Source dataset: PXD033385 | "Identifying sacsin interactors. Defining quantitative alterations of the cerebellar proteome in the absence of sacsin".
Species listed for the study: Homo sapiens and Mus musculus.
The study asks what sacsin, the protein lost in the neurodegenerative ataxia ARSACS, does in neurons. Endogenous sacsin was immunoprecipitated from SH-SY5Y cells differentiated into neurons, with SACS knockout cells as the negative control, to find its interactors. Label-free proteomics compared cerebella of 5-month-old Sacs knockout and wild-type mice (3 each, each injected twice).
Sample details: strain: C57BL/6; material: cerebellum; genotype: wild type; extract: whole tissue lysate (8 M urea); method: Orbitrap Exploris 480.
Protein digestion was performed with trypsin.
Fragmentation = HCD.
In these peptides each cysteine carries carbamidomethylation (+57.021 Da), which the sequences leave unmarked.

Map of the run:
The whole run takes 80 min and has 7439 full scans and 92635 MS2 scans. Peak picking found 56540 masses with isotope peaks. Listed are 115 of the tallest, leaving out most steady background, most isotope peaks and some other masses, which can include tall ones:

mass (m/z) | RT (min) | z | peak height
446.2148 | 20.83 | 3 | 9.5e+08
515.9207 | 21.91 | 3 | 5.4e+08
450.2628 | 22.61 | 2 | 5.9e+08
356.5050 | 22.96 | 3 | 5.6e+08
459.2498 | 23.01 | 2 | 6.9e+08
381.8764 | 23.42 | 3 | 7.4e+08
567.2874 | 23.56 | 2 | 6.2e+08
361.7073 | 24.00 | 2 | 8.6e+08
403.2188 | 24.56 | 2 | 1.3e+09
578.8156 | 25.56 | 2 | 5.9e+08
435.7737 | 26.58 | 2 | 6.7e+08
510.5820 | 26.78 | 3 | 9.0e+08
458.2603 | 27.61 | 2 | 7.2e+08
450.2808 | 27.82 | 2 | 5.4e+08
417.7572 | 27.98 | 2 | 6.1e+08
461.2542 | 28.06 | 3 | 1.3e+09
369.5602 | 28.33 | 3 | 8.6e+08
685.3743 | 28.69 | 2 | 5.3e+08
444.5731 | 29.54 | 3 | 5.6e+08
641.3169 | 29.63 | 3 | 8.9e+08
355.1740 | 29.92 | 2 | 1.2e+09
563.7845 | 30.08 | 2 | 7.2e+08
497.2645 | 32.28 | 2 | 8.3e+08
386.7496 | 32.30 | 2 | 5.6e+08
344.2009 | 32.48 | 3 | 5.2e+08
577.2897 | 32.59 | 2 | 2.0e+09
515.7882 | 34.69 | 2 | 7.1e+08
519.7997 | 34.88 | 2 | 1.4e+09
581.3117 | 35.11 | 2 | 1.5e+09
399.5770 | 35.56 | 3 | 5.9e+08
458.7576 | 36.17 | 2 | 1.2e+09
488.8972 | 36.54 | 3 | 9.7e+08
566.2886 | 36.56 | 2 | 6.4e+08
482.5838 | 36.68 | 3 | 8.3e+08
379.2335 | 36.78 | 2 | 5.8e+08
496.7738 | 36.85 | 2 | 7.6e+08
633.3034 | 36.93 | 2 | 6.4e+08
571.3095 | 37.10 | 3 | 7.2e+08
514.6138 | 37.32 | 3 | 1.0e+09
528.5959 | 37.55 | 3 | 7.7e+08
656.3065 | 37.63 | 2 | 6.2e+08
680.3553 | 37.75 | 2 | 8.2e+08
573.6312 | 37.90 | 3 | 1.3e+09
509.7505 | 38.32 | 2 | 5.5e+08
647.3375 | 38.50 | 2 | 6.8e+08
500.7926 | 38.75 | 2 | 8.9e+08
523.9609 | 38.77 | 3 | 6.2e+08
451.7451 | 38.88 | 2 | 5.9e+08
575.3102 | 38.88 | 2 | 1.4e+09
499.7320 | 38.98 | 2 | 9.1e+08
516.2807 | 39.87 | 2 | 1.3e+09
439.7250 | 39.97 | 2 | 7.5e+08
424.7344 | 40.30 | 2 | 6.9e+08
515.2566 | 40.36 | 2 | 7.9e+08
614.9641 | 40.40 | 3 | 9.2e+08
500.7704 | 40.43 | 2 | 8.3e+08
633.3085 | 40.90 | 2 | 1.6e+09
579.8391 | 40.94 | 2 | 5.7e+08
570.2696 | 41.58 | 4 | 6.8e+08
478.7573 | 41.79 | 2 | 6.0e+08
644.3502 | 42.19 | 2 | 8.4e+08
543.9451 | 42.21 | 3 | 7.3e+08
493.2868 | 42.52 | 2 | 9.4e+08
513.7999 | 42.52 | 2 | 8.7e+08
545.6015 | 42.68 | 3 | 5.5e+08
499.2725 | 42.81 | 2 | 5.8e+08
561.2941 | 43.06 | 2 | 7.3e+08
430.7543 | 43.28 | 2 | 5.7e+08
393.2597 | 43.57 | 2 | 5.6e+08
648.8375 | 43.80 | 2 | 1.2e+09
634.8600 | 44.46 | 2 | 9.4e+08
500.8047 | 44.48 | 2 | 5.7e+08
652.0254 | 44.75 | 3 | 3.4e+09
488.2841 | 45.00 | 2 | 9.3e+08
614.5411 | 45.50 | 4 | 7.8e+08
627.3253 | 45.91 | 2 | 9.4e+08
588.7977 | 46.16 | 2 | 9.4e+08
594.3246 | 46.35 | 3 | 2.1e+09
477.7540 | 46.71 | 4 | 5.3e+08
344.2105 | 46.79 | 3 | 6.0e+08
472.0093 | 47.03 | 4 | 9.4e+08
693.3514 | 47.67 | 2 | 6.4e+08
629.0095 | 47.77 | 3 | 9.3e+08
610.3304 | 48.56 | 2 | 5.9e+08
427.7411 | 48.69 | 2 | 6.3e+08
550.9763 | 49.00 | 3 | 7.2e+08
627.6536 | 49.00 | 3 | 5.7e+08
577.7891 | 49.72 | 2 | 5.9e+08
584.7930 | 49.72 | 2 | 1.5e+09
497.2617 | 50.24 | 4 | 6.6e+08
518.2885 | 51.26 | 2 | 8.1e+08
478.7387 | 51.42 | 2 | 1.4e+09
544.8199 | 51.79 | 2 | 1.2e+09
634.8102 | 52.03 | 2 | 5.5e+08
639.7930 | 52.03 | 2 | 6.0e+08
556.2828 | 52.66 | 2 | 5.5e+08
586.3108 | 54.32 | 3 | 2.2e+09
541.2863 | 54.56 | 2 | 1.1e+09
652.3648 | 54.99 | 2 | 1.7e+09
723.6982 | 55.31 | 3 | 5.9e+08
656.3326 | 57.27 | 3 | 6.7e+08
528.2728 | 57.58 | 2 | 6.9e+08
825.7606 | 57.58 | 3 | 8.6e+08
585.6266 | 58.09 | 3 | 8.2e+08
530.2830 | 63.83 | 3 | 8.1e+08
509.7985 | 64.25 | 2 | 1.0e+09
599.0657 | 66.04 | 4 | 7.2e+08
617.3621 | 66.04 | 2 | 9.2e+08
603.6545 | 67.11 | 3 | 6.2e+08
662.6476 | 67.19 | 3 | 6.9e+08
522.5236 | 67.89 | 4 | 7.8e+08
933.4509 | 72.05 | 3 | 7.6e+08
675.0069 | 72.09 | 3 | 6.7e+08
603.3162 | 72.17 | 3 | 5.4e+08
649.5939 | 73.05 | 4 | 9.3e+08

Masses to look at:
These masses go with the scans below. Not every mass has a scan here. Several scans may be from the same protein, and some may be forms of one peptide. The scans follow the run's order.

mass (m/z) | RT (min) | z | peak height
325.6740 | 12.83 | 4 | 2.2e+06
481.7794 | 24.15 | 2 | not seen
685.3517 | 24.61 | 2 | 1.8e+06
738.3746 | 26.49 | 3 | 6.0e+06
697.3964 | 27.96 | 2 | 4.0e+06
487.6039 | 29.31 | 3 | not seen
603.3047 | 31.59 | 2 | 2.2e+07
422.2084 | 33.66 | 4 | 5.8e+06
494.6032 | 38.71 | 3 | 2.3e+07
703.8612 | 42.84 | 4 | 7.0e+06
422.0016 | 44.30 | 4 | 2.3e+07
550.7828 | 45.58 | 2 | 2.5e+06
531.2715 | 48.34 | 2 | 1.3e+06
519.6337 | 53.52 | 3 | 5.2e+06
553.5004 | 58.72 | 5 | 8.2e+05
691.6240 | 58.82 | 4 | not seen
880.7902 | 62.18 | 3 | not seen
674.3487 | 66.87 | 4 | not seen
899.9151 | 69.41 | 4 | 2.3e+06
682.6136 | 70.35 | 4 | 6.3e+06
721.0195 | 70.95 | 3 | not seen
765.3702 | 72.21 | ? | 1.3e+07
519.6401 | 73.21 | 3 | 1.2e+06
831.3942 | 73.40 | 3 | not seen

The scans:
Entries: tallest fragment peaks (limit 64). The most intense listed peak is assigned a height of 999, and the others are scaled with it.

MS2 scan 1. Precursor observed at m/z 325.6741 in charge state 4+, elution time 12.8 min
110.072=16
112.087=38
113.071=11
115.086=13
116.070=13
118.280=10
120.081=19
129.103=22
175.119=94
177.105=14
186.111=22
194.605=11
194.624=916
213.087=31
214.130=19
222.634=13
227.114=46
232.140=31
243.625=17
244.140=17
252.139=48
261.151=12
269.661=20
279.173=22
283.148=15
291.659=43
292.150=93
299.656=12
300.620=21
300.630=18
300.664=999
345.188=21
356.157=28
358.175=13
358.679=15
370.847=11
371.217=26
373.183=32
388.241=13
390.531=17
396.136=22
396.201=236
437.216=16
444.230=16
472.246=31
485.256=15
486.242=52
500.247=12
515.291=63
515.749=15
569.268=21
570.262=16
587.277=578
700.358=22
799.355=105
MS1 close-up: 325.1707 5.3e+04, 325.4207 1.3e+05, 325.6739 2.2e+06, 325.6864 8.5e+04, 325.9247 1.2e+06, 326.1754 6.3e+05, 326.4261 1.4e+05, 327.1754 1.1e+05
What it could be:
1. ISREVDPDGRR [99%]
Labelled peaks:
110.072=16 ?
112.087=38 R-NH3 immonium
113.071=11 ?
115.086=13 ?
116.070=13 ?
118.280=10 ?
120.081=19 ?
129.103=22 ?
175.119=94 y1
177.105=14 ?
186.111=22 y3-NH3^2
194.605=11 ?
194.624=916 y3^2
213.087=31 DP internal
214.130=19 GR internal
222.634=13 ?
227.114=46 ?
232.140=31 ?
243.625=17 y4-NH3^2
244.140=17 SR internal
252.139=48 y4^2
261.151=12 ?
269.661=20 ?
279.173=22 ?
283.148=15 ?
291.659=43 y5-H2O^2
292.150=93 y5-NH3^2
299.656=12 ?
300.620=21 ?
300.630=18 ?
300.664=999 y5^2
345.188=21 ?
356.157=28 ?
358.175=13 y6^2
358.679=15 ?
370.847=11 ?
371.217=26 y3-NH3
373.183=32 SRE internal
388.241=13 y3
390.531=17 ?
396.136=22 ?
396.201=236 y10^3
437.216=16 ?
444.230=16 ?
472.246=31 ?
485.256=15 y4-H2O
486.242=52 y4-NH3
500.247=12 REVD internal
515.291=63 ?
515.749=15 ?
569.268=21 ?
570.262=16 ?
587.277=578 ?
700.358=22 b6
799.355=105 ?

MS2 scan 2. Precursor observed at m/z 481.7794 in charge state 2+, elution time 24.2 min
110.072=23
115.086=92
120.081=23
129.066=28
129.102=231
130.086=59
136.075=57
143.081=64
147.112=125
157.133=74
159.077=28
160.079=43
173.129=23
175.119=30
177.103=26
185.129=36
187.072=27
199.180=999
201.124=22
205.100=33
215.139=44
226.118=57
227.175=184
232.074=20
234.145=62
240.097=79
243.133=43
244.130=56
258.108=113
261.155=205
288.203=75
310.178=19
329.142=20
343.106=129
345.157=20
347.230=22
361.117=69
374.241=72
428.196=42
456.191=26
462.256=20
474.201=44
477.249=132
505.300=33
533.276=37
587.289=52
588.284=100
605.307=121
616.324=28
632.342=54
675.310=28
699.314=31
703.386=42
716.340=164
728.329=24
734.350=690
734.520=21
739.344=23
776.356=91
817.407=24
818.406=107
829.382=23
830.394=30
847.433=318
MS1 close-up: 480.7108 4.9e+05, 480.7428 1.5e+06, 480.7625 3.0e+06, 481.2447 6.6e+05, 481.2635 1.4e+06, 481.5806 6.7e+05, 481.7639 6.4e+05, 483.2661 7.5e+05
What it could be: no peptide assigned

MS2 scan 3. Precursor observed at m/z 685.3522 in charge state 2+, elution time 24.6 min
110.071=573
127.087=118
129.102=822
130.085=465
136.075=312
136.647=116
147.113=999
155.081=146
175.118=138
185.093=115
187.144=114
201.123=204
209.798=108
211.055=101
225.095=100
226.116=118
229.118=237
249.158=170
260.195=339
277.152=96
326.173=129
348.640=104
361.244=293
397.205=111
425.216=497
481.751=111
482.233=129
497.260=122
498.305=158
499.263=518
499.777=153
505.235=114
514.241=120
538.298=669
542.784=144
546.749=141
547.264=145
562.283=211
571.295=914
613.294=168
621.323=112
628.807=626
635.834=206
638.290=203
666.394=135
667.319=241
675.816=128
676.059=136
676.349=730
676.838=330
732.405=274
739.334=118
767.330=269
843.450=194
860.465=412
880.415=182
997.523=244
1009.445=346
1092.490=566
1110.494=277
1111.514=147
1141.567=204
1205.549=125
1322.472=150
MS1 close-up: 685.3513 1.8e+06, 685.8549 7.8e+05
What it could be:
1. LDGSHQELETLK [99%]
Labelled peaks:
110.071=573 H immonium
127.087=118 ?
129.102=822 y1-H2O
130.085=465 y1-NH3
136.075=312 ?
136.647=116 ?
147.113=999 y1
155.081=146 ?
175.118=138 ?
185.093=115 ?
187.144=114 ?
201.123=204 a2
209.798=108 ?
211.055=101 ?
225.095=100 ?
226.116=118 ?
229.118=237 b2
249.158=170 ?
260.195=339 y2
277.152=96 ?
326.173=129 ?
348.640=104 ?
361.244=293 y3
397.205=111 ?
425.216=497 ?
481.751=111 ?
482.233=129 ?
497.260=122 ?
498.305=158 ?
499.263=518 y8^2
499.777=153 ?
505.235=114 b9^2
514.241=120 ?
538.298=669 ?
542.784=144 y9^2
546.749=141 b10-H2O^2
547.264=145 ?
562.283=211 y10-H2O^2
571.295=914 y10^2
613.294=168 ?
621.323=112 ?
628.807=626 y11^2
635.834=206 ?
638.290=203 b6
666.394=135 ?
667.319=241 ?
675.816=128 ?
676.059=136 ?
676.349=730 precursor-H2O^2
676.838=330 precursor-NH3^2
732.405=274 y6
739.334=118 a7
767.330=269 b7
843.450=194 y7-NH3
860.465=412 y7
880.415=182 b8
997.523=244 y8
1009.445=346 b9
1092.490=566 b10-H2O
1110.494=277 b10
1111.514=147 ?
1141.567=204 y10
1205.549=125 ?
1322.472=150 ?

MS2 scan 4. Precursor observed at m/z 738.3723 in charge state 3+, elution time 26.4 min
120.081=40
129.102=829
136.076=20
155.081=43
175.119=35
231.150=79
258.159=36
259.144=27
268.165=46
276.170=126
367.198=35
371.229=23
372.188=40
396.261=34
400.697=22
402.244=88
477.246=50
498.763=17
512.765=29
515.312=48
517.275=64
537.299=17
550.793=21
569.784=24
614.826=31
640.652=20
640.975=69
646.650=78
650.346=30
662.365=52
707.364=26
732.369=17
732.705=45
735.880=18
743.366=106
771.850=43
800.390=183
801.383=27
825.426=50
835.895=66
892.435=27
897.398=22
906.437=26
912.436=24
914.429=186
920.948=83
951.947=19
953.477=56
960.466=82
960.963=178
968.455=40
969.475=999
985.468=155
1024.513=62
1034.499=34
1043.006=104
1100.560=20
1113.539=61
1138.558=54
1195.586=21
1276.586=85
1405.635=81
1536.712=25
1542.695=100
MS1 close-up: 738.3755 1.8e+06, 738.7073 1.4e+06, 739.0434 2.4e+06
What it could be:
1. KFPGIKHEYQANGPEDLNR [99%]
Labelled peaks:
120.081=40 F immonium
129.102=829 ?
136.076=20 Y immonium
155.081=43 PG internal
175.119=35 y1
231.150=79 ?
258.159=36 b2-H2O
259.144=27 y4^2
268.165=46 PGI internal
276.170=126 b2
367.198=35 ?
371.229=23 ?
372.188=40 y6^2
396.261=34 PGIK internal
400.697=22 y7^2
402.244=88 y3
477.246=50 ?
498.763=17 ?
512.765=29 ?
515.312=48 ?
517.275=64 y4
537.299=17 ?
550.793=21 b9^2
569.784=24 ?
614.826=31 b10^2
640.652=20 ?
640.975=69 ?
646.650=78 y17^3
650.346=30 b11^2
662.365=52 PGIKHE internal
707.364=26 b12^2
732.369=17 precursor-H2O^3
732.705=45 precursor-NH3^3
735.880=18 b13^2
743.366=106 y6
771.850=43 y13^2
800.390=183 y7
801.383=27 ?
825.426=50 ?
835.895=66 y14^2
892.435=27 y15^2
897.398=22 y8-NH3
906.437=26 b16^2
912.436=24 y16-NH3^2
914.429=186 y8
920.948=83 y16^2
951.947=19 ?
953.477=56 ?
960.466=82 y17-H2O^2
960.963=178 y17-NH3^2
968.455=40 y9-NH3
969.475=999 y17^2
985.468=155 y9
1024.513=62 ?
1034.499=34 y18-NH3^2
1043.006=104 y18^2
1100.560=20 ?
1113.539=61 y10
1138.558=54 ?
1195.586=21 ?
1276.586=85 y11
1405.635=81 y12
1536.712=25 ?
1542.695=100 y13

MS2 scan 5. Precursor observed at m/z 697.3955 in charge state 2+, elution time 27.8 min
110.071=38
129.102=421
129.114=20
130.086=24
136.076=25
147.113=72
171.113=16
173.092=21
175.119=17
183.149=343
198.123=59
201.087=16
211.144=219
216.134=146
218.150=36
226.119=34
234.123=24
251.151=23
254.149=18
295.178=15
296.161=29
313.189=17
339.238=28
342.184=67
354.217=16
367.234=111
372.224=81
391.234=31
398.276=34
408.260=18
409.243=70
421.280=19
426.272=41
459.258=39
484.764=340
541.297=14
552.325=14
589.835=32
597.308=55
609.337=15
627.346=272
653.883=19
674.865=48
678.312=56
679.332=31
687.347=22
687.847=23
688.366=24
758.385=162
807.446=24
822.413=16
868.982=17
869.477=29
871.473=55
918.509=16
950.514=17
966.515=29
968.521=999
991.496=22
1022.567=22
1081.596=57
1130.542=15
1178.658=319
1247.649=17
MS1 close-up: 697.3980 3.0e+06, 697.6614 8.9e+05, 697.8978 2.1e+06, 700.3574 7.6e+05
What it could be:
1. SKPIPIMPASPQK [99%]
Labelled peaks:
110.071=38 ?
129.102=421 y1-H2O
129.114=20 ?
130.086=24 y1-NH3
136.076=25 ?
147.113=72 y1
171.113=16 ?
173.092=21 ?
175.119=17 ?
183.149=343 PI-CO internal
198.123=59 b2-H2O
201.087=16 ?
211.144=219 PI internal
216.134=146 b2
218.150=36 ?
226.119=34 PQ internal
234.123=24 ?
251.151=23 ?
254.149=18 ?
295.178=15 b3-H2O
296.161=29 b3-NH3
313.189=17 b3
339.238=28 KPI internal
342.184=67 PIM internal
354.217=16 ?
367.234=111 ?
372.224=81 y3
391.234=31 ?
398.276=34 a4
408.260=18 b4-H2O
409.243=70 b4-NH3
421.280=19 PIPI internal
426.272=41 b4
459.258=39 y4
484.764=340 y9^2
541.297=14 ?
552.325=14 PIPIM internal
589.835=32 y11^2
597.308=55 PIMPAS internal
609.337=15 y6-H2O
627.346=272 y6
653.883=19 y12^2
674.865=48 ?
678.312=56 ?
679.332=31 ?
687.347=22 ?
687.847=23 ?
688.366=24 ?
758.385=162 y7
807.446=24 ?
822.413=16 ?
868.982=17 ?
869.477=29 ?
871.473=55 y8
918.509=16 b9-NH3
950.514=17 y9-H2O
966.515=29 ?
968.521=999 y9
991.496=22 ?
1022.567=22 b10
1081.596=57 y10
1130.542=15 ?
1178.658=319 y11
1247.649=17 ?

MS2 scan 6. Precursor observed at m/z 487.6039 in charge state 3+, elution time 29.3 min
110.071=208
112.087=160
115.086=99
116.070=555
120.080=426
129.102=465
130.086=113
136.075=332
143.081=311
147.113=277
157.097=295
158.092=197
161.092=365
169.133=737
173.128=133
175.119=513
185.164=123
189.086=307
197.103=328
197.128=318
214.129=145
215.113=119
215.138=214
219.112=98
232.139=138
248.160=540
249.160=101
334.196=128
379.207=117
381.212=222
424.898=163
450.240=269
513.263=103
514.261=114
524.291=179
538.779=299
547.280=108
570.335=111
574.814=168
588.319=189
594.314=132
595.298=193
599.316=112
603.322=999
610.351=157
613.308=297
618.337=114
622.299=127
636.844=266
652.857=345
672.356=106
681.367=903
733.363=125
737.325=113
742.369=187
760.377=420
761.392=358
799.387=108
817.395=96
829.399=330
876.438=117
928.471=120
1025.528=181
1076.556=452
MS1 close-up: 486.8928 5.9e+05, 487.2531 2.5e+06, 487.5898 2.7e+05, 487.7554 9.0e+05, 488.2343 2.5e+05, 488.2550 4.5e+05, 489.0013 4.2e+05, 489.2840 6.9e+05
What it could be:
1. VGVGTSYGLPQARR [90%]
Labelled peaks:
110.071=208 ?
112.087=160 R-NH3 immonium
115.086=99 ?
116.070=555 ?
120.080=426 ?
129.102=465 a2
130.086=113 ?
136.075=332 Y immonium
143.081=311 ?
147.113=277 ?
157.097=295 b2
158.092=197 y1-NH3
161.092=365 ?
169.133=737 ?
173.128=133 ?
175.119=513 y1
185.164=123 ?
189.086=307 ?
197.103=328 ?
197.128=318 ?
214.129=145 ?
215.113=119 ?
215.138=214 ?
219.112=98 ?
232.139=138 ?
248.160=540 ?
249.160=101 ?
334.196=128 ?
379.207=117 ?
381.212=222 ?
424.898=163 ?
450.240=269 ?
513.263=103 ?
514.261=114 ?
524.291=179 y9^2
538.779=299 ?
547.280=108 ?
570.335=111 ?
574.814=168 y10^2
588.319=189 ?
594.314=132 y11-H2O^2
595.298=193 ?
599.316=112 ?
603.322=999 y11^2
610.351=157 ?
613.308=297 ?
618.337=114 ?
622.299=127 ?
636.844=266 ?
652.857=345 y12^2
672.356=106 y13-H2O^2
681.367=903 y13^2
733.363=125 ?
737.325=113 ?
742.369=187 ?
760.377=420 ?
761.392=358 ?
799.387=108 ?
817.395=96 ?
829.399=330 ?
876.438=117 ?
928.471=120 ?
1025.528=181 ?
1076.556=452 ?
Probable co-eluting peptide: GRFYAFGR [z=2] - 214.129 -> b2; 232.139 -> y2; 379.207 -> y3; 595.298 -> b5; 613.308 -> y5; 742.369 -> b6; 760.377 -> y6; 799.387 -> b7

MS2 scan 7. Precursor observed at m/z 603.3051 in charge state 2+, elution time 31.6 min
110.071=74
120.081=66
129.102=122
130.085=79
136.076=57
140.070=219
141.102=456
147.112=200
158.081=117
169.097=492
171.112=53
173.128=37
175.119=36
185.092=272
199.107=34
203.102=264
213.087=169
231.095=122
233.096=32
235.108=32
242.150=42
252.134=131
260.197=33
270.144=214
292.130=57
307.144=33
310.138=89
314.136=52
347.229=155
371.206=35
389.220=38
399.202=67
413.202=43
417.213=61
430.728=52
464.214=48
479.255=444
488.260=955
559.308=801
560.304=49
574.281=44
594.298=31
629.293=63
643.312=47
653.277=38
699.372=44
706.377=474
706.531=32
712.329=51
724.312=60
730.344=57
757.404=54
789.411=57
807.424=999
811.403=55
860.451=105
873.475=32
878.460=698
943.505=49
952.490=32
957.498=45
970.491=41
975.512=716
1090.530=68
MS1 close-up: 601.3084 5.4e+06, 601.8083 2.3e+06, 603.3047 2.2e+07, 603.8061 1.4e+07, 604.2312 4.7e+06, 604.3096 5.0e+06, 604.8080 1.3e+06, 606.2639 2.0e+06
What it could be:
1. ETPATFPDTVK [99%]
Labelled peaks:
110.071=74 ?
120.081=66 F immonium
129.102=122 y1-H2O
130.085=79 y1-NH3
136.076=57 ?
140.070=219 ?
141.102=456 PA-CO internal
147.112=200 y1
158.081=117 ?
169.097=492 PA internal
171.112=53 TP-CO internal
173.128=37 ?
175.119=36 ?
185.092=272 ?
199.107=34 TP internal
203.102=264 a2
213.087=169 b2-H2O
231.095=122 b2
233.096=32 ?
235.108=32 ?
242.150=42 ?
252.134=131 TPA-H2O internal
260.197=33 ?
270.144=214 TPA internal
292.130=57 ?
307.144=33 ?
310.138=89 b3-H2O
314.136=52 PDT internal
347.229=155 y3
371.206=35 ?
389.220=38 ?
399.202=67 ?
413.202=43 PDTV internal
417.213=61 PATF internal
430.728=52 y8-H2O^2
464.214=48 ?
479.255=444 y9-H2O^2
488.260=955 y9^2
559.308=801 y5
560.304=49 ?
574.281=44 ?
594.298=31 precursor-H2O^2
629.293=63 b6-H2O
643.312=47 ?
653.277=38 ?
699.372=44 ?
706.377=474 y6
706.531=32 ?
712.329=51 ?
724.312=60 ?
730.344=57 ?
757.404=54 ?
789.411=57 y7-H2O
807.424=999 y7
811.403=55 ?
860.451=105 y8-H2O
873.475=32 ?
878.460=698 y8
943.505=49 ?
952.490=32 ?
957.498=45 y9-H2O
970.491=41 ?
975.512=716 y9
1090.530=68 ?

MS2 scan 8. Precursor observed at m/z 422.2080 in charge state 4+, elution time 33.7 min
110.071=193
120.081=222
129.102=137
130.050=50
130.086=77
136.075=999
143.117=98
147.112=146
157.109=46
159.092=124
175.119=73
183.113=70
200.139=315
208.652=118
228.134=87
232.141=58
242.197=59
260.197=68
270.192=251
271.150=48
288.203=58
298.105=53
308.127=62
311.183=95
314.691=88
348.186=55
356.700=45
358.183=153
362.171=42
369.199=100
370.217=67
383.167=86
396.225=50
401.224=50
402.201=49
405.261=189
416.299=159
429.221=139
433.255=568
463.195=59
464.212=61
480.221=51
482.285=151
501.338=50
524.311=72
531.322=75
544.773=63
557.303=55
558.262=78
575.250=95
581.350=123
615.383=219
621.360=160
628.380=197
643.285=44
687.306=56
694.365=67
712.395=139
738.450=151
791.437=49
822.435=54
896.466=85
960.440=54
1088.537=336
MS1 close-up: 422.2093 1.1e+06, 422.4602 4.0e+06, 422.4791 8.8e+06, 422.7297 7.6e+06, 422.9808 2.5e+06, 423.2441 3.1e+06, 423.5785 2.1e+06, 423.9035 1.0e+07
What it could be:
1. RNSAEETWMVIHGR [99%]
Labelled peaks:
110.071=193 H immonium
120.081=222 ?
129.102=137 ?
130.050=50 ?
130.086=77 ?
136.075=999 ?
143.117=98 ?
147.112=146 ?
157.109=46 y1-H2O
159.092=124 W immonium
175.119=73 y1
183.113=70 ?
200.139=315 ?
208.652=118 ?
228.134=87 ?
232.141=58 y2
242.197=59 ?
260.197=68 ?
270.192=251 ?
271.150=48 b2
288.203=58 ?
298.105=53 ?
308.127=62 ?
311.183=95 ?
314.691=88 ?
348.186=55 y6-NH3^2
356.700=45 y6^2
358.183=153 b3
362.171=42 ?
369.199=100 y3
370.217=67 ?
383.167=86 ?
396.225=50 ?
401.224=50 a4
402.201=49 ?
405.261=189 ?
416.299=159 ?
429.221=139 b4
433.255=568 ?
463.195=59 ?
464.212=61 ?
480.221=51 ?
482.285=151 y4
501.338=50 ?
524.311=72 ?
531.322=75 ?
544.773=63 ?
557.303=55 ?
558.262=78 b5
575.250=95 ?
581.350=123 y5
615.383=219 ?
621.360=160 ?
628.380=197 ?
643.285=44 ?
687.306=56 b6
694.365=67 ?
712.395=139 y6
738.450=151 ?
791.437=49 ?
822.435=54 ?
896.466=85 ?
960.440=54 ?
1088.537=336 ?

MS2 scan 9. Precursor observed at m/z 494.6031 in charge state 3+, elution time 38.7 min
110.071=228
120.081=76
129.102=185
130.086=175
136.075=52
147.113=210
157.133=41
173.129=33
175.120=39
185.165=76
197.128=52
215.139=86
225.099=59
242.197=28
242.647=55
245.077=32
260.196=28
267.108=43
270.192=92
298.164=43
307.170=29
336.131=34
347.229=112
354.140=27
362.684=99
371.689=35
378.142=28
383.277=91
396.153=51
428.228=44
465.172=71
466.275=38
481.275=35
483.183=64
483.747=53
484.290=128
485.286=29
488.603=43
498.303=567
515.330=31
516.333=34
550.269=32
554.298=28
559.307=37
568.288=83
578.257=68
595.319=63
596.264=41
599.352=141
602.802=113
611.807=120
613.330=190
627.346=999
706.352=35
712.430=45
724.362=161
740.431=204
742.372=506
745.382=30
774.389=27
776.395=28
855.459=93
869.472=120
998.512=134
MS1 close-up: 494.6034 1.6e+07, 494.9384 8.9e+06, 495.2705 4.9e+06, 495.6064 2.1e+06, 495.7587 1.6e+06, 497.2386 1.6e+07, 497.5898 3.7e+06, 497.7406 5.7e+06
What it could be:
1. RILDEIEEHSIK [99%]
Labelled peaks:
110.071=228 H immonium
120.081=76 ?
129.102=185 y1-H2O
130.086=175 y1-NH3
136.075=52 ?
147.113=210 y1
157.133=41 ?
173.129=33 ?
175.120=39 ?
185.165=76 ?
197.128=52 ?
215.139=86 ?
225.099=59 HS internal
242.197=28 a2
242.647=55 y4^2
245.077=32 DE internal
260.196=28 y2
267.108=43 EH internal
270.192=92 b2
298.164=43 y5-H2O^2
307.170=29 y5^2
336.131=34 EHS-H2O internal
347.229=112 y3
354.140=27 EHS internal
362.684=99 y6-H2O^2
371.689=35 y6^2
378.142=28 EEH-H2O internal
383.277=91 b3
396.153=51 EEH internal
428.228=44 y7^2
465.172=71 ?
466.275=38 y4-H2O
481.275=35 b4-NH3
483.183=64 EEHS internal
483.747=53 y8-H2O^2
484.290=128 y4
485.286=29 ?
488.603=43 precursor-H2O^3
498.303=567 b4
515.330=31 ?
516.333=34 ?
550.269=32 y9^2
554.298=28 ?
559.307=37 ?
568.288=83 b9^2
578.257=68 ?
595.319=63 y5-H2O
596.264=41 ?
599.352=141 a5
602.802=113 b10-H2O^2
611.807=120 b10^2
613.330=190 y5
627.346=999 b5
706.352=35 ?
712.430=45 a6
724.362=161 y6-H2O
740.431=204 b6
742.372=506 y6
745.382=30 ?
774.389=27 ?
776.395=28 ?
855.459=93 y7
869.472=120 b7
998.512=134 b8

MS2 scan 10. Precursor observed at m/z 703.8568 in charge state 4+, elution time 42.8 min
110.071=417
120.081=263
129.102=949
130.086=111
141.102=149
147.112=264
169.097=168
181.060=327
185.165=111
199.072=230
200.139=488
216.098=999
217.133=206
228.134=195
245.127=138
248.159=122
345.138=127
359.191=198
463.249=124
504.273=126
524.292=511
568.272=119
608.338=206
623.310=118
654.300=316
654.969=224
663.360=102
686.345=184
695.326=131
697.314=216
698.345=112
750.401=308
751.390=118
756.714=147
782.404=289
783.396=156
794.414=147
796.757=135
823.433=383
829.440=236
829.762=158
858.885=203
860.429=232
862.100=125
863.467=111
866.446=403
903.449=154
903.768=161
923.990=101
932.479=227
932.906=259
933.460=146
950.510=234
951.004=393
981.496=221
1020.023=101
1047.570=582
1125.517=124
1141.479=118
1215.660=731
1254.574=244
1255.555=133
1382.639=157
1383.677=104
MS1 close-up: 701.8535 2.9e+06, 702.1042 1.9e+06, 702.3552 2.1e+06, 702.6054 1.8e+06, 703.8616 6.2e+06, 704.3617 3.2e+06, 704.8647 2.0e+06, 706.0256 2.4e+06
What it could be:
1. SQESLTEHPSEMLKPAPSISSISQTK [99%]
Labelled peaks:
110.071=417 H immonium
120.081=263 ?
129.102=949 y1-H2O
130.086=111 y1-NH3
141.102=149 PA-CO internal
147.112=264 y1
169.097=168 PA internal
181.060=327 ?
185.165=111 ?
199.072=230 b2-NH3
200.139=488 ?
216.098=999 b2
217.133=206 ?
228.134=195 ?
245.127=138 ?
248.159=122 y2
345.138=127 b3
359.191=198 y3-NH3
463.249=124 y4
504.273=126 ?
524.292=511 y10^2
568.272=119 ?
608.338=206 y12^2
623.310=118 ?
654.300=316 ?
654.969=224 ?
663.360=102 y6
686.345=184 ?
695.326=131 ?
697.314=216 ?
698.345=112 ?
750.401=308 y7
751.390=118 ?
756.714=147 y21^3
782.404=289 ?
783.396=156 ?
794.414=147 y22^3
796.757=135 ?
823.433=383 y23^3
829.440=236 ?
829.762=158 ?
858.885=203 ?
860.429=232 ?
862.100=125 ?
863.467=111 y8
866.446=403 y24^3
903.449=154 ?
903.768=161 ?
923.990=101 ?
932.479=227 ?
932.906=259 ?
933.460=146 ?
950.510=234 y9
951.004=393 y18^2
981.496=221 ?
1020.023=101 ?
1047.570=582 y10
1125.517=124 ?
1141.479=118 ?
1215.660=731 y12
1254.574=244 ?
1255.555=133 ?
1382.639=157 ?
1383.677=104 ?

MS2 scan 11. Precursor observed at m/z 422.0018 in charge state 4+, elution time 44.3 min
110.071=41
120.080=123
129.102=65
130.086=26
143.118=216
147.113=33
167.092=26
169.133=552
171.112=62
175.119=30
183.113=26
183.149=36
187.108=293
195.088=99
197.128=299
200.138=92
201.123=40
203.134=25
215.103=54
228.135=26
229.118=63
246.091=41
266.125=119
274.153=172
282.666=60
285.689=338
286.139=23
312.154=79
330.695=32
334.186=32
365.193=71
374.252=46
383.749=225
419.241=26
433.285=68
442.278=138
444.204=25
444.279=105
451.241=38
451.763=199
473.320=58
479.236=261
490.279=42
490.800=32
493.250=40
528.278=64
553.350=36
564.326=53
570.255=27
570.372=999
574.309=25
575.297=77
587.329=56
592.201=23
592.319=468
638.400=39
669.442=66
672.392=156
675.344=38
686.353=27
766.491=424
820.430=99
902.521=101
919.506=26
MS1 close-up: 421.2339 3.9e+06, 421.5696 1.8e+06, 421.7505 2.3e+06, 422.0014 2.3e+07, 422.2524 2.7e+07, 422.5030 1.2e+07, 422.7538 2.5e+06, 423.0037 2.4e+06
What it could be:
1. GHAVNLLDVPVPVARK [99%]
Labelled peaks:
110.071=41 H immonium
120.080=123 ?
129.102=65 y1-H2O
130.086=26 y1-NH3
143.118=216 AV-CO internal
147.113=33 y1
167.092=26 a2
169.133=552 VP-CO internal
171.112=62 AV internal
175.119=30 ?
183.113=26 ?
183.149=36 ?
187.108=293 DV-CO internal
195.088=99 b2
197.128=299 VP internal
200.138=92 NL-CO internal
201.123=40 LD-CO internal
203.134=25 ?
215.103=54 DV internal
228.135=26 NL internal
229.118=63 LD internal
246.091=41 ?
266.125=119 b3
274.153=172 ?
282.666=60 ?
285.689=338 y5^2
286.139=23 ?
312.154=79 DVP internal
330.695=32 ?
334.186=32 ?
365.193=71 b4
374.252=46 y3
383.749=225 y7^2
419.241=26 ?
433.285=68 y8^2
442.278=138 ?
444.204=25 ?
444.279=105 ?
451.241=38 a5
451.763=199 ?
473.320=58 y4
479.236=261 b5
490.279=42 ?
490.800=32 y9^2
493.250=40 ?
528.278=64 ?
553.350=36 y5-NH3
564.326=53 a6
570.255=27 ?
570.372=999 y5
574.309=25 b6-H2O
575.297=77 b6-NH3
587.329=56 ?
592.201=23 ?
592.319=468 b6
638.400=39 ?
669.442=66 y6
672.392=156 ?
675.344=38 ?
686.353=27 ?
766.491=424 y7
820.430=99 b8
902.521=101 ?
919.506=26 b9

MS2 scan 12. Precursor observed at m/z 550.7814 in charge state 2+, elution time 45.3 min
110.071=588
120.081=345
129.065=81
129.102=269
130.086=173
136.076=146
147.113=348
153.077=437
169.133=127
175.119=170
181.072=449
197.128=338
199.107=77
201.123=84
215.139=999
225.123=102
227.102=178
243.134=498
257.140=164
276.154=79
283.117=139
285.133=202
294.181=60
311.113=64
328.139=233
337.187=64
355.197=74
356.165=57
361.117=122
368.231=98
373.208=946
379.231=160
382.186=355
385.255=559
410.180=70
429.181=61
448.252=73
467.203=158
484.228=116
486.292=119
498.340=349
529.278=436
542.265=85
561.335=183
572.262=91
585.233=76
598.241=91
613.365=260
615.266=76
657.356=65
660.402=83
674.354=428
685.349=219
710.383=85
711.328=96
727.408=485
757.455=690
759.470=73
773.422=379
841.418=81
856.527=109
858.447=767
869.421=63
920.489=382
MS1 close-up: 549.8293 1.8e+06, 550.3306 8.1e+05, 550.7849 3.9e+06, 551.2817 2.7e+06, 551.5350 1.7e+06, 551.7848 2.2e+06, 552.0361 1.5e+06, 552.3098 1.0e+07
What it could be:
1. (+43.01)-HFVGMLPEK [90%]
Labelled peaks:
110.071=588 H immonium
120.081=345 F immonium
129.065=81 ?
129.102=269 y1-H2O
130.086=173 y1-NH3
136.076=146 ?
147.113=348 y1
153.077=437 a1
169.133=127 ?
175.119=170 ?
181.072=449 b1
197.128=338 ?
199.107=77 ?
201.123=84 ?
215.139=999 ?
225.123=102 ?
227.102=178 ?
243.134=498 ?
257.140=164 ?
276.154=79 y2
283.117=139 ?
285.133=202 ?
294.181=60 ?
311.113=64 ?
328.139=233 b2
337.187=64 ?
355.197=74 y3-H2O
356.165=57 ?
361.117=122 ?
368.231=98 ?
373.208=946 y3
379.231=160 ?
382.186=355 ?
385.255=559 ?
410.180=70 ?
429.181=61 ?
448.252=73 ?
467.203=158 ?
484.228=116 b4
486.292=119 y4
498.340=349 ?
529.278=436 ?
542.265=85 precursor-NH3^2
561.335=183 ?
572.262=91 ?
585.233=76 ?
598.241=91 ?
613.365=260 ?
615.266=76 b5
657.356=65 ?
660.402=83 ?
674.354=428 y6
685.349=219 ?
710.383=85 ?
711.328=96 ?
727.408=485 ?
757.455=690 ?
759.470=73 ?
773.422=379 y7
841.418=81 ?
856.527=109 ?
858.447=767 ?
869.421=63 ?
920.489=382 y8

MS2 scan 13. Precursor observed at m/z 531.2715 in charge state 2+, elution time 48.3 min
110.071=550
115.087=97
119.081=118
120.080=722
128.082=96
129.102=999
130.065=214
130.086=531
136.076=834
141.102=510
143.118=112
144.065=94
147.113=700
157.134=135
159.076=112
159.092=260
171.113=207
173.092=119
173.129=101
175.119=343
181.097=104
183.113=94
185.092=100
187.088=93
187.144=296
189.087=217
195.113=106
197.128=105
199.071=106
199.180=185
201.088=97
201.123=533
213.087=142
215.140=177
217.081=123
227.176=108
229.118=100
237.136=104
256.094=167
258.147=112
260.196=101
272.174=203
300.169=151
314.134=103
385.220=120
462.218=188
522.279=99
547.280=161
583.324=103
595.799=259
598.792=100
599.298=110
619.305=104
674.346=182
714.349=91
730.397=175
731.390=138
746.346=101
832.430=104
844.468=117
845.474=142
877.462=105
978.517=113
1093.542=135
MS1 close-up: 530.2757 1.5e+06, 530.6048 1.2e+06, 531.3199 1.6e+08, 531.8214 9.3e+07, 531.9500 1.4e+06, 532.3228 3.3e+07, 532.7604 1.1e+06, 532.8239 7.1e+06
What it could be: none found
Part of the spectrum fits: IWTPDTFFHNGKK [z=3] - 147.113 -> y1; 300.169 -> b2; 714.349 -> b6; 730.397 -> y6; 877.462 -> y7; 978.517 -> y8; 1093.542 -> y9

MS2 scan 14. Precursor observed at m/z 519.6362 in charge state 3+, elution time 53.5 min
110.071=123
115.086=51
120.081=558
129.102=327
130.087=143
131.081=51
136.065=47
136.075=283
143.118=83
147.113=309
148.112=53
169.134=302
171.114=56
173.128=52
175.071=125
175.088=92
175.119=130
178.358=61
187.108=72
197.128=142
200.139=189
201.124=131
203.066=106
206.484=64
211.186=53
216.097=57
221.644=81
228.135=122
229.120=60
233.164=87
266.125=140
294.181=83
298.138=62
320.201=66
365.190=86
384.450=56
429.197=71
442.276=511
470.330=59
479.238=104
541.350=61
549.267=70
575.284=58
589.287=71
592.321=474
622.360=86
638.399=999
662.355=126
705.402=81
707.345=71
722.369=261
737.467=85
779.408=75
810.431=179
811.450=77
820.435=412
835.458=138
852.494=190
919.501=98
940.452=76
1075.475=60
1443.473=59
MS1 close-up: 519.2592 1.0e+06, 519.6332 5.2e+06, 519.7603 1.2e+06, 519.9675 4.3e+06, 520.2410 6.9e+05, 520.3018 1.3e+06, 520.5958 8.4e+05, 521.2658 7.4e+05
Against scan 11, the neutral mass is about 128.09 Da lighter. Recurring here: scan 11's b3, b4, b5, b6, b8 and b9. Shifted by that mass, divided by the ion's charge: scan 11's y5 to 442.276 (y4 here), y5^2 to 221.644 (y4^2 here), y6 to 541.350 (y5 here), y7 to 638.399 (y6 here).
What it could be:
1. GHAVNLLDVPVPVAR [99%]
Labelled peaks:
110.071=123 H immonium
115.086=51 ?
120.081=558 ?
129.102=327 ?
130.087=143 ?
131.081=51 ?
136.065=47 ?
136.075=283 ?
143.118=83 AV-CO internal
147.113=309 ?
148.112=53 ?
169.134=302 VP-CO internal
171.114=56 AV internal
173.128=52 ?
175.071=125 ?
175.088=92 ?
175.119=130 y1
178.358=61 ?
187.108=72 ?
197.128=142 VP internal
200.139=189 NL-CO internal
201.124=131 LD-CO internal
203.066=106 ?
206.484=64 ?
211.186=53 ?
216.097=57 ?
221.644=81 y4^2
228.135=122 NL internal
229.120=60 LD internal
233.164=87 ?
266.125=140 b3
294.181=83 PVP internal
298.138=62 ?
320.201=66 ?
365.190=86 b4
384.450=56 ?
429.197=71 ?
442.276=511 y4
470.330=59 ?
479.238=104 b5
541.350=61 y5
549.267=70 ?
575.284=58 ?
589.287=71 ?
592.321=474 b6
622.360=86 ?
638.399=999 y6
662.355=126 ?
705.402=81 b7
707.345=71 ?
722.369=261 ?
737.467=85 y7
779.408=75 ?
810.431=179 ?
811.450=77 ?
820.435=412 b8
835.458=138 y8-NH3
852.494=190 y8
919.501=98 b9
940.452=76 ?
1075.475=60 ?
1443.473=59 ?

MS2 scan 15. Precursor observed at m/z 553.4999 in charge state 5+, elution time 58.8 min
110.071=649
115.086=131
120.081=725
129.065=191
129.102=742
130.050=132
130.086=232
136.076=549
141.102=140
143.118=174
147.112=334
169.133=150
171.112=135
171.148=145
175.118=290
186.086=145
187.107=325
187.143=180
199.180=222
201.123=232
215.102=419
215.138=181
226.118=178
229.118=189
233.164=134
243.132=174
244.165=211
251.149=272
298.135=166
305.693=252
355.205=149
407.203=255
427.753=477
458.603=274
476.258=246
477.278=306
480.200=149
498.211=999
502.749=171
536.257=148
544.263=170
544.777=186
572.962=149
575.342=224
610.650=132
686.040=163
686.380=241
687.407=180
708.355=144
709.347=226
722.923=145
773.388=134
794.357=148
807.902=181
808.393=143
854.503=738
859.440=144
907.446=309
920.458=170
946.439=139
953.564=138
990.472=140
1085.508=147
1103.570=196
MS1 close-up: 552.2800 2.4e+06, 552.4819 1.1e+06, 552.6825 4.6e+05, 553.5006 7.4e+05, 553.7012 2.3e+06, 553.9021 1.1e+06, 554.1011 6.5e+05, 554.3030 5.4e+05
What it could be:
1. HISCPLLILHAEDDPVVPFHLGRK [90%]
Labelled peaks:
110.071=649 H immonium
115.086=131 ?
120.081=725 F immonium
129.065=191 ?
129.102=742 y1-H2O
130.050=132 ?
130.086=232 y1-NH3
136.076=549 ?
141.102=140 ?
143.118=174 LG-CO internal
147.112=334 y1
169.133=150 ?
171.112=135 LG internal
171.148=145 ?
175.118=290 ?
186.086=145 ?
187.107=325 ?
187.143=180 ?
199.180=222 ?
201.123=232 IS internal
215.102=419 ?
215.138=181 ?
226.118=178 ?
229.118=189 ?
233.164=134 ?
243.132=174 ?
244.165=211 ?
251.149=272 b2
298.135=166 b5^2
305.693=252 y5^2
355.205=149 ?
407.203=255 ?
427.753=477 y7^2
458.603=274 ?
476.258=246 ?
477.278=306 y8^2
480.200=149 b4-H2O
498.211=999 b4
502.749=171 ?
536.257=148 ?
544.263=170 ?
544.777=186 ?
572.962=149 y15^3
575.342=224 y10^2
610.650=132 y16^3
686.040=163 y18^3
686.380=241 y18^3 M+1
687.407=180 ?
708.355=144 b6
709.347=226 ?
722.923=145 ?
773.388=134 ?
794.357=148 ?
807.902=181 b14^2
808.393=143 ?
854.503=738 y7
859.440=144 ?
907.446=309 ?
920.458=170 ?
946.439=139 ?
953.564=138 y8
990.472=140 ?
1085.508=147 ?
1103.570=196 ?

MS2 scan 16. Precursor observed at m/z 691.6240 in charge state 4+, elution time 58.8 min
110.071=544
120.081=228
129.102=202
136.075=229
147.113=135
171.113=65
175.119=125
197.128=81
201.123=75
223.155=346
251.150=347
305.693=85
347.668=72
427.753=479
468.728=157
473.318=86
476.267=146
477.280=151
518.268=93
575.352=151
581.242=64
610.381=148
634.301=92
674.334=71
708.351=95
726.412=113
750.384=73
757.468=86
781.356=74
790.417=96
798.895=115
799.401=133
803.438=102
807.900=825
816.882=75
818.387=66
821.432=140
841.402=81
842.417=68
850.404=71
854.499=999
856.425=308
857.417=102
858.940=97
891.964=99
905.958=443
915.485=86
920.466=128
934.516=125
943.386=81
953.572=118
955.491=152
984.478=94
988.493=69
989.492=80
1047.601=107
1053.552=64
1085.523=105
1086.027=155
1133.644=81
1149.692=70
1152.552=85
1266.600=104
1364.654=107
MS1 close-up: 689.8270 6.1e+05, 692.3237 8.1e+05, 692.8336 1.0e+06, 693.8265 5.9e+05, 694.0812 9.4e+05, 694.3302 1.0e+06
Same neutral mass as scan 15, at another charge and at about the same time. The peaks in common include that scan's b14^2, y1, y5^2, y7, y7^2, y8, y8^2 and y10^2.
What it could be:
1. HISCPLLILHAEDDPVVPFHLGRK [99%]
Labelled peaks:
110.071=544 H immonium
120.081=228 F immonium
129.102=202 y1-H2O
136.075=229 ?
147.113=135 y1
171.113=65 LG internal
175.119=125 ?
197.128=81 PV internal
201.123=75 IS internal
223.155=346 a2
251.150=347 b2
305.693=85 y5^2
347.668=72 ?
427.753=479 y7^2
468.728=157 ?
473.318=86 y4
476.267=146 ?
477.280=151 y8^2
518.268=93 ?
575.352=151 y10^2
581.242=64 ?
610.381=148 y5
634.301=92 ?
674.334=71 ?
708.351=95 b6
726.412=113 ?
750.384=73 b13^2
757.468=86 ?
781.356=74 ?
790.417=96 y14^2
798.895=115 b14-H2O^2
799.401=133 b14-H2O^2 M+1
803.438=102 ?
807.900=825 b14^2
816.882=75 ?
818.387=66 ?
821.432=140 b7
841.402=81 ?
842.417=68 ?
850.404=71 ?
854.499=999 y7
856.425=308 b15^2
857.417=102 ?
858.940=97 y15^2
891.964=99 ?
905.958=443 b16^2
915.485=86 y16^2
920.466=128 ?
934.516=125 b8
943.386=81 ?
953.572=118 y8
955.491=152 b17^2
984.478=94 ?
988.493=69 ?
989.492=80 ?
1047.601=107 b9
1053.552=64 ?
1085.523=105 ?
1086.027=155 ?
1133.644=81 y20^2
1149.692=70 y10
1152.552=85 ?
1266.600=104 ?
1364.654=107 ?

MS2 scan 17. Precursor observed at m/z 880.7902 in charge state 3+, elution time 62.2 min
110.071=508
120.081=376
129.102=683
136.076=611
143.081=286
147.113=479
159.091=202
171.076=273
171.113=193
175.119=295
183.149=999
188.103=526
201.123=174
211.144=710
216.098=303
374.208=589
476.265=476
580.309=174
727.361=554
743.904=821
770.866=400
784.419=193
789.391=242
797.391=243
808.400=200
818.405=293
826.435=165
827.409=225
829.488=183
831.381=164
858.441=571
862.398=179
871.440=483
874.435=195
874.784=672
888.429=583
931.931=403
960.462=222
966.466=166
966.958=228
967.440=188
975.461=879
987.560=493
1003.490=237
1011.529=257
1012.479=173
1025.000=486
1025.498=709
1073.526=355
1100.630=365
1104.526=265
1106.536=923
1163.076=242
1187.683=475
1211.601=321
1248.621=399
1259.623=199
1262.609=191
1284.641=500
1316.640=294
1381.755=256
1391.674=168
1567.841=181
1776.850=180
What it could be:
1. ARSGDNPVYIWGHSLGTGVATNLVR [90%]
Labelled peaks:
110.071=508 H immonium
120.081=376 ?
129.102=683 ?
136.076=611 Y immonium
143.081=286 ?
147.113=479 ?
159.091=202 W immonium
171.076=273 ?
171.113=193 ?
175.119=295 y1
183.149=999 ?
188.103=526 ?
201.123=174 ?
211.144=710 ?
216.098=303 GTG internal
374.208=589 ?
476.265=476 ?
580.309=174 ?
727.361=554 b13^2
743.904=821 ?
770.866=400 b14^2
784.419=193 y15^2
789.391=242 ?
797.391=243 b8
808.400=200 ?
818.405=293 b15-H2O^2
826.435=165 ?
827.409=225 b15^2
829.488=183 y8
831.381=164 ?
858.441=571 ?
862.398=179 ?
871.440=483 ?
874.435=195 ?
874.784=672 precursor-H2O^3
888.429=583 ?
931.931=403 ?
960.462=222 b9
966.466=166 ?
966.958=228 ?
967.440=188 ?
975.461=879 ?
987.560=493 y10
1003.490=237 ?
1011.529=257 ?
1012.479=173 ?
1025.000=486 ?
1025.498=709 ?
1073.526=355 b10
1100.630=365 y11
1104.526=265 ?
1106.536=923 ?
1163.076=242 ?
1187.683=475 y12
1211.601=321 ?
1248.621=399 ?
1259.623=199 b11
1262.609=191 ?
1284.641=500 ?
1316.640=294 b12
1381.755=256 y14
1391.674=168 ?
1567.841=181 y15
1776.850=180 ?

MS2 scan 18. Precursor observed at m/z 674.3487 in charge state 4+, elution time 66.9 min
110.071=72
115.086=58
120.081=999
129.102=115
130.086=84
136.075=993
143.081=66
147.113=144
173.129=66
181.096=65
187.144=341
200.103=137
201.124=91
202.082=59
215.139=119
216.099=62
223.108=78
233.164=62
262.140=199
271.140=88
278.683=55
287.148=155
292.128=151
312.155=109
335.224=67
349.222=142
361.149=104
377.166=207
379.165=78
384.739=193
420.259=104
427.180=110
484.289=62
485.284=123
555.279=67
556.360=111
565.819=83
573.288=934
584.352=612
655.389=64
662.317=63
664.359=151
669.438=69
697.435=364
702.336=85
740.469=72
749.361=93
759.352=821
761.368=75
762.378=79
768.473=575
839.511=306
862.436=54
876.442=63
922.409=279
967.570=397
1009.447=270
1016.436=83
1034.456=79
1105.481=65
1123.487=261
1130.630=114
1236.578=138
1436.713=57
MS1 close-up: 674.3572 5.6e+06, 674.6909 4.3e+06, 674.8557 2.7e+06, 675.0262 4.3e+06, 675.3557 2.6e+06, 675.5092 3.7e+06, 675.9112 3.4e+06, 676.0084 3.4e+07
What it could be:
1. TRINVLAAQYQSLLNSYGEPVDDK [99%]
Labelled peaks:
110.071=72 ?
115.086=58 AA-CO internal
120.081=999 ?
129.102=115 y1-H2O
130.086=84 y1-NH3
136.075=993 Y immonium
143.081=66 AA internal
147.113=144 y1
173.129=66 SL-CO internal
181.096=65 ?
187.144=341 ?
200.103=137 AQ internal
201.124=91 SL internal
202.082=59 NS internal
215.139=119 ?
216.099=62 QS internal
223.108=78 ?
233.164=62 ?
262.140=199 y2
271.140=88 AAQ internal
278.683=55 ?
287.148=155 y5^2
292.128=151 QY internal
312.155=109 PVD internal
335.224=67 ?
349.222=142 b6^2
361.149=104 ?
377.166=207 y3
379.165=78 ?
384.739=193 b7^2
420.259=104 b8^2
427.180=110 PVDD internal
484.289=62 b9^2
485.284=123 b4
555.279=67 y5-H2O
556.360=111 a5
565.819=83 b10^2
573.288=934 y5
584.352=612 b5
655.389=64 ?
662.317=63 ?
664.359=151 b12-H2O^2
669.438=69 a6
697.435=364 b6
702.336=85 y6
740.469=72 ?
749.361=93 ?
759.352=821 y7
761.368=75 ?
762.378=79 ?
768.473=575 b7
839.511=306 b8
862.436=54 ?
876.442=63 ?
922.409=279 y8
967.570=397 b9
1009.447=270 y9
1016.436=83 ?
1034.456=79 ?
1105.481=65 y10-H2O
1123.487=261 y10
1130.630=114 b10
1236.578=138 y11
1436.713=57 ?

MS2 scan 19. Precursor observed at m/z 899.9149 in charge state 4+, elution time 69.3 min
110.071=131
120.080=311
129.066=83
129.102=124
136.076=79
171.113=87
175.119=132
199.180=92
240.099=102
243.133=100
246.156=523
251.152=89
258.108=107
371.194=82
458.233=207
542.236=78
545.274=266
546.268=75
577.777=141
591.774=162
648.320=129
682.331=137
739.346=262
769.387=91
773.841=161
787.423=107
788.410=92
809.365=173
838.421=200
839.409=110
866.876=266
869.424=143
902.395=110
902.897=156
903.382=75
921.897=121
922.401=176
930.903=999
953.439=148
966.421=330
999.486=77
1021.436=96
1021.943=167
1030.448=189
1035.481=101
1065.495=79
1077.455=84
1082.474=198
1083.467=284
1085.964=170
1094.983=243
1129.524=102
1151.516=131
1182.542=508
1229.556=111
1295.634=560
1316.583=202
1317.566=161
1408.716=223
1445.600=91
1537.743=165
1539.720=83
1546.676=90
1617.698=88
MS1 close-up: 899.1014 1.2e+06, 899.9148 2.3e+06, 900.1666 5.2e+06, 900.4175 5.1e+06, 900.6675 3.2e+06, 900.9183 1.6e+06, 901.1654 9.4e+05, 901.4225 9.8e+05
What it could be:
1. FLSEHPGGEEVLLEQAGADATESFEDVGHSPDAR [99%]
Labelled peaks:
110.071=131 H immonium
120.080=311 F immonium
129.066=83 AG internal
129.102=124 ?
136.076=79 ?
171.113=87 ?
175.119=132 y1
199.180=92 ?
240.099=102 EQ-H2O internal
243.133=100 LE internal
246.156=523 y2
251.152=89 ?
258.108=107 EQ internal
371.194=82 LEQ internal
458.233=207 y4
542.236=78 b10^2
545.274=266 y5
546.268=75 ?
577.777=141 ?
591.774=162 b11^2
648.320=129 b12^2
682.331=137 y6
739.346=262 y7
769.387=91 b14^2
773.841=161 y14^2
787.423=107 ?
788.410=92 ?
809.365=173 y15^2
838.421=200 y8
839.409=110 ?
866.876=266 y16^2
869.424=143 ?
902.395=110 y17^2
902.897=156 y17^2 M+1
903.382=75 ?
921.897=121 y18-H2O^2
922.401=176 y18-NH3^2
930.903=999 y18^2
953.439=148 y9
966.421=330 y19^2
999.486=77 ?
1021.436=96 y20-H2O^2
1021.943=167 y20-NH3^2
1030.448=189 y20^2
1035.481=101 ?
1065.495=79 ?
1077.455=84 ?
1082.474=198 y10
1083.467=284 b10
1085.964=170 y21-H2O^2
1094.983=243 y21^2
1129.524=102 ?
1151.516=131 y22^2
1182.542=508 b11
1229.556=111 y11
1295.634=560 b12
1316.583=202 y12
1317.566=161 ?
1408.716=223 b13
1445.600=91 ?
1537.743=165 b14
1539.720=83 ?
1546.676=90 y14
1617.698=88 y15

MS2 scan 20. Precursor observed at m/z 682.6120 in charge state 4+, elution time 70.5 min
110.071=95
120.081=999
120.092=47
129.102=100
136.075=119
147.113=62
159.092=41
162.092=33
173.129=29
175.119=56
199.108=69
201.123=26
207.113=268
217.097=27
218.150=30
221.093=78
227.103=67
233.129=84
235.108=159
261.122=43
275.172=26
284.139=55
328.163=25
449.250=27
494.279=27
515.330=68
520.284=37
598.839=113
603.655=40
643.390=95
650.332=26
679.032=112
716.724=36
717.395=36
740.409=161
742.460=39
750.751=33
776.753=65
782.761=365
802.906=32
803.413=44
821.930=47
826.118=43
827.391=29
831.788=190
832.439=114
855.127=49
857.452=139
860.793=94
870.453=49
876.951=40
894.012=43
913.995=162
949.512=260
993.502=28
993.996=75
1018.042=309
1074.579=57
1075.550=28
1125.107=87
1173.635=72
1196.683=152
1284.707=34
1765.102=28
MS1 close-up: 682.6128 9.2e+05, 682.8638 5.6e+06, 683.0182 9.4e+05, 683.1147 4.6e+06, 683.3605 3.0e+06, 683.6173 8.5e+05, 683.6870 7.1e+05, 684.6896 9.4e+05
What it could be:
1. FSFPTIHAIWSRPESTQVQNILR [99%]
Labelled peaks:
110.071=95 H immonium
120.081=999 F immonium
120.092=47 ?
129.102=100 ?
136.075=119 ?
147.113=62 ?
159.092=41 W immonium
162.092=33 ?
173.129=29 ?
175.119=56 y1
199.108=69 PT internal
201.123=26 ?
207.113=268 a2
217.097=27 b2-H2O
218.150=30 ?
221.093=78 ?
227.103=67 PE internal
233.129=84 ?
235.108=159 b2
261.122=43 ?
275.172=26 ?
284.139=55 ?
328.163=25 ?
449.250=27 PTIH internal
494.279=27 ?
515.330=68 y4
520.284=37 PTIHA internal
598.839=113 ?
603.655=40 ?
643.390=95 y5
650.332=26 ?
679.032=112 y17^3
716.724=36 y18^3
717.395=36 ?
740.409=161 ?
742.460=39 y6
750.751=33 ?
776.753=65 ?
782.761=365 y20^3
802.906=32 ?
803.413=44 ?
821.930=47 ?
826.118=43 ?
827.391=29 ?
831.788=190 y21^3
832.439=114 ?
855.127=49 ?
857.452=139 y14^2
860.793=94 y22^3
870.453=49 ?
876.951=40 ?
894.012=43 ?
913.995=162 y15^2
949.512=260 y16^2
993.502=28 b17^2
993.996=75 ?
1018.042=309 y17^2
1074.579=57 y18^2
1075.550=28 ?
1125.107=87 y19^2
1173.635=72 y20^2
1196.683=152 ?
1284.707=34 y11
1765.102=28 ?

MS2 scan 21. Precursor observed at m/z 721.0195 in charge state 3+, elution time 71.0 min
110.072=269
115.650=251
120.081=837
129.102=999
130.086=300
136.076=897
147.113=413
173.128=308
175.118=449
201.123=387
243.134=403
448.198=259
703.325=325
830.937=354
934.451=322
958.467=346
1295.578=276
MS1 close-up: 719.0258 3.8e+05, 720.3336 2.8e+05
What it could be: not identified

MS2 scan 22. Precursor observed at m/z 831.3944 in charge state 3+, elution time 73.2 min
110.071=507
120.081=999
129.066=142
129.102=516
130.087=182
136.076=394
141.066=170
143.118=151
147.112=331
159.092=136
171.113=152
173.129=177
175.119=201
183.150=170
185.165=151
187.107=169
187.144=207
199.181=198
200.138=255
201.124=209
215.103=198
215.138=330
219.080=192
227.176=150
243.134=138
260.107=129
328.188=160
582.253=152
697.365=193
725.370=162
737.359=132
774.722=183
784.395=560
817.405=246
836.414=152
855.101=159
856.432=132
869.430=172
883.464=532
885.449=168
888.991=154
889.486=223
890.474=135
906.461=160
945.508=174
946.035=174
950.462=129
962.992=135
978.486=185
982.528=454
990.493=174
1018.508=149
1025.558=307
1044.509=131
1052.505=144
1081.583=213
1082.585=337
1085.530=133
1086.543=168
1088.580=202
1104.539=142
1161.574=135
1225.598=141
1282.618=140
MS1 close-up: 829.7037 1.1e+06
What it could be: unknown

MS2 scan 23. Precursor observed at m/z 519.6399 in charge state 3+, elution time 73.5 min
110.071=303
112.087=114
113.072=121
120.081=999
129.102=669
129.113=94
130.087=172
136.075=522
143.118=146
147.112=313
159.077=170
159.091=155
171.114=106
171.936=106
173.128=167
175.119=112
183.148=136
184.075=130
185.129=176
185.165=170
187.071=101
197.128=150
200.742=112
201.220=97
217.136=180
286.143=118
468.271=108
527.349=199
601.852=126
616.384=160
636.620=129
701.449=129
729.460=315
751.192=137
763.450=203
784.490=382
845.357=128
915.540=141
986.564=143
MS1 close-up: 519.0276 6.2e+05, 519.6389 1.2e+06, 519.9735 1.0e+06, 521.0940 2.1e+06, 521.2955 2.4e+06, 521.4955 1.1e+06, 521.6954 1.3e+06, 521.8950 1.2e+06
What it could be: unidentified

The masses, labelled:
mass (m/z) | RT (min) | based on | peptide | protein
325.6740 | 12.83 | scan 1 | ISREVDPDGRR | Dnm1l
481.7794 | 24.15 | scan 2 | unlabelled | -
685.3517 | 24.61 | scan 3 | LDGSHQELETLK | Zwint
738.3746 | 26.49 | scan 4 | KFPGIKHEYQANGPEDLNR | Dstn
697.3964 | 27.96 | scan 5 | SKPIPIMPASPQK | Dnm1l
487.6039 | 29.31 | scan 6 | VGVGTSYGLPQARR | Nbea
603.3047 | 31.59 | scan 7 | ETPATFPDTVK | Nbea
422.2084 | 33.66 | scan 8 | RNSAEETWMVIHGR | Cyb5b
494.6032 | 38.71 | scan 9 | RILDEIEEHSIK | Septin2
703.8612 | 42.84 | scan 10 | SQESLTEHPSEMLKPAPSISSISQTK | Nbea
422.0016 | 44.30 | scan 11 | GHAVNLLDVPVPVARK | Dnm1l
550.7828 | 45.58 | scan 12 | (+43.01)-HFVGMLPEK | Dstn
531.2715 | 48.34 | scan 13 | unlabelled | -
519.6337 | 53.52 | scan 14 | GHAVNLLDVPVPVAR | Dnm1l
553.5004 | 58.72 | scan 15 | HISCPLLILHAEDDPVVPFHLGRK | Abhd12
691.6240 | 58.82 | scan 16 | HISCPLLILHAEDDPVVPFHLGRK | Abhd12
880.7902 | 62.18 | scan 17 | ARSGDNPVYIWGHSLGTGVATNLVR | Abhd12
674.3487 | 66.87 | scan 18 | TRINVLAAQYQSLLNSYGEPVDDK | Dnm1l
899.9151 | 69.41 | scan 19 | FLSEHPGGEEVLLEQAGADATESFEDVGHSPDAR | Cyb5b
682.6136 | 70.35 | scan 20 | FSFPTIHAIWSRPESTQVQNILR | Ggps1
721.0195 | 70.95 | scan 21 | unlabelled | -
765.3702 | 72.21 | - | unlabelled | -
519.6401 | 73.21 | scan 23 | unlabelled | -
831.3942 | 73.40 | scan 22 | unlabelled | -

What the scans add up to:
- Scans 1, 5, 11, 14 and 18: 5 peptides of Dynamin-1-like protein (Dnm1l, Q8K1M6). These scans cover residues 199-209, 306-329 and 607-635 of its 736 residues.
- Scans 4 and 12: 2 peptides of Destrin (Dstn, Q9R0P5). These scans cover residues 70-78 and 127-145 of its 165 residues.
- Scans 6, 7 and 10: 3 peptides of Neurobeachin (Nbea, Q9EPN1). These scans cover residues 1633-1643, 1704-1729 and 2247-2260 of its 2936 residues.
- Scans 8 and 19: 2 peptides of Cytochrome b5 type B (Cyb5b, Q9CQX2). These scans cover residues 31-44 and 51-84 of its 146 residues.
- Scans 15, 16 and 17: 2 peptides of Lysophosphatidylserine lipase ABHD12 (Abhd12, Q99LR1). These scans cover residues 233-257 and 320-343 of its 398 residues.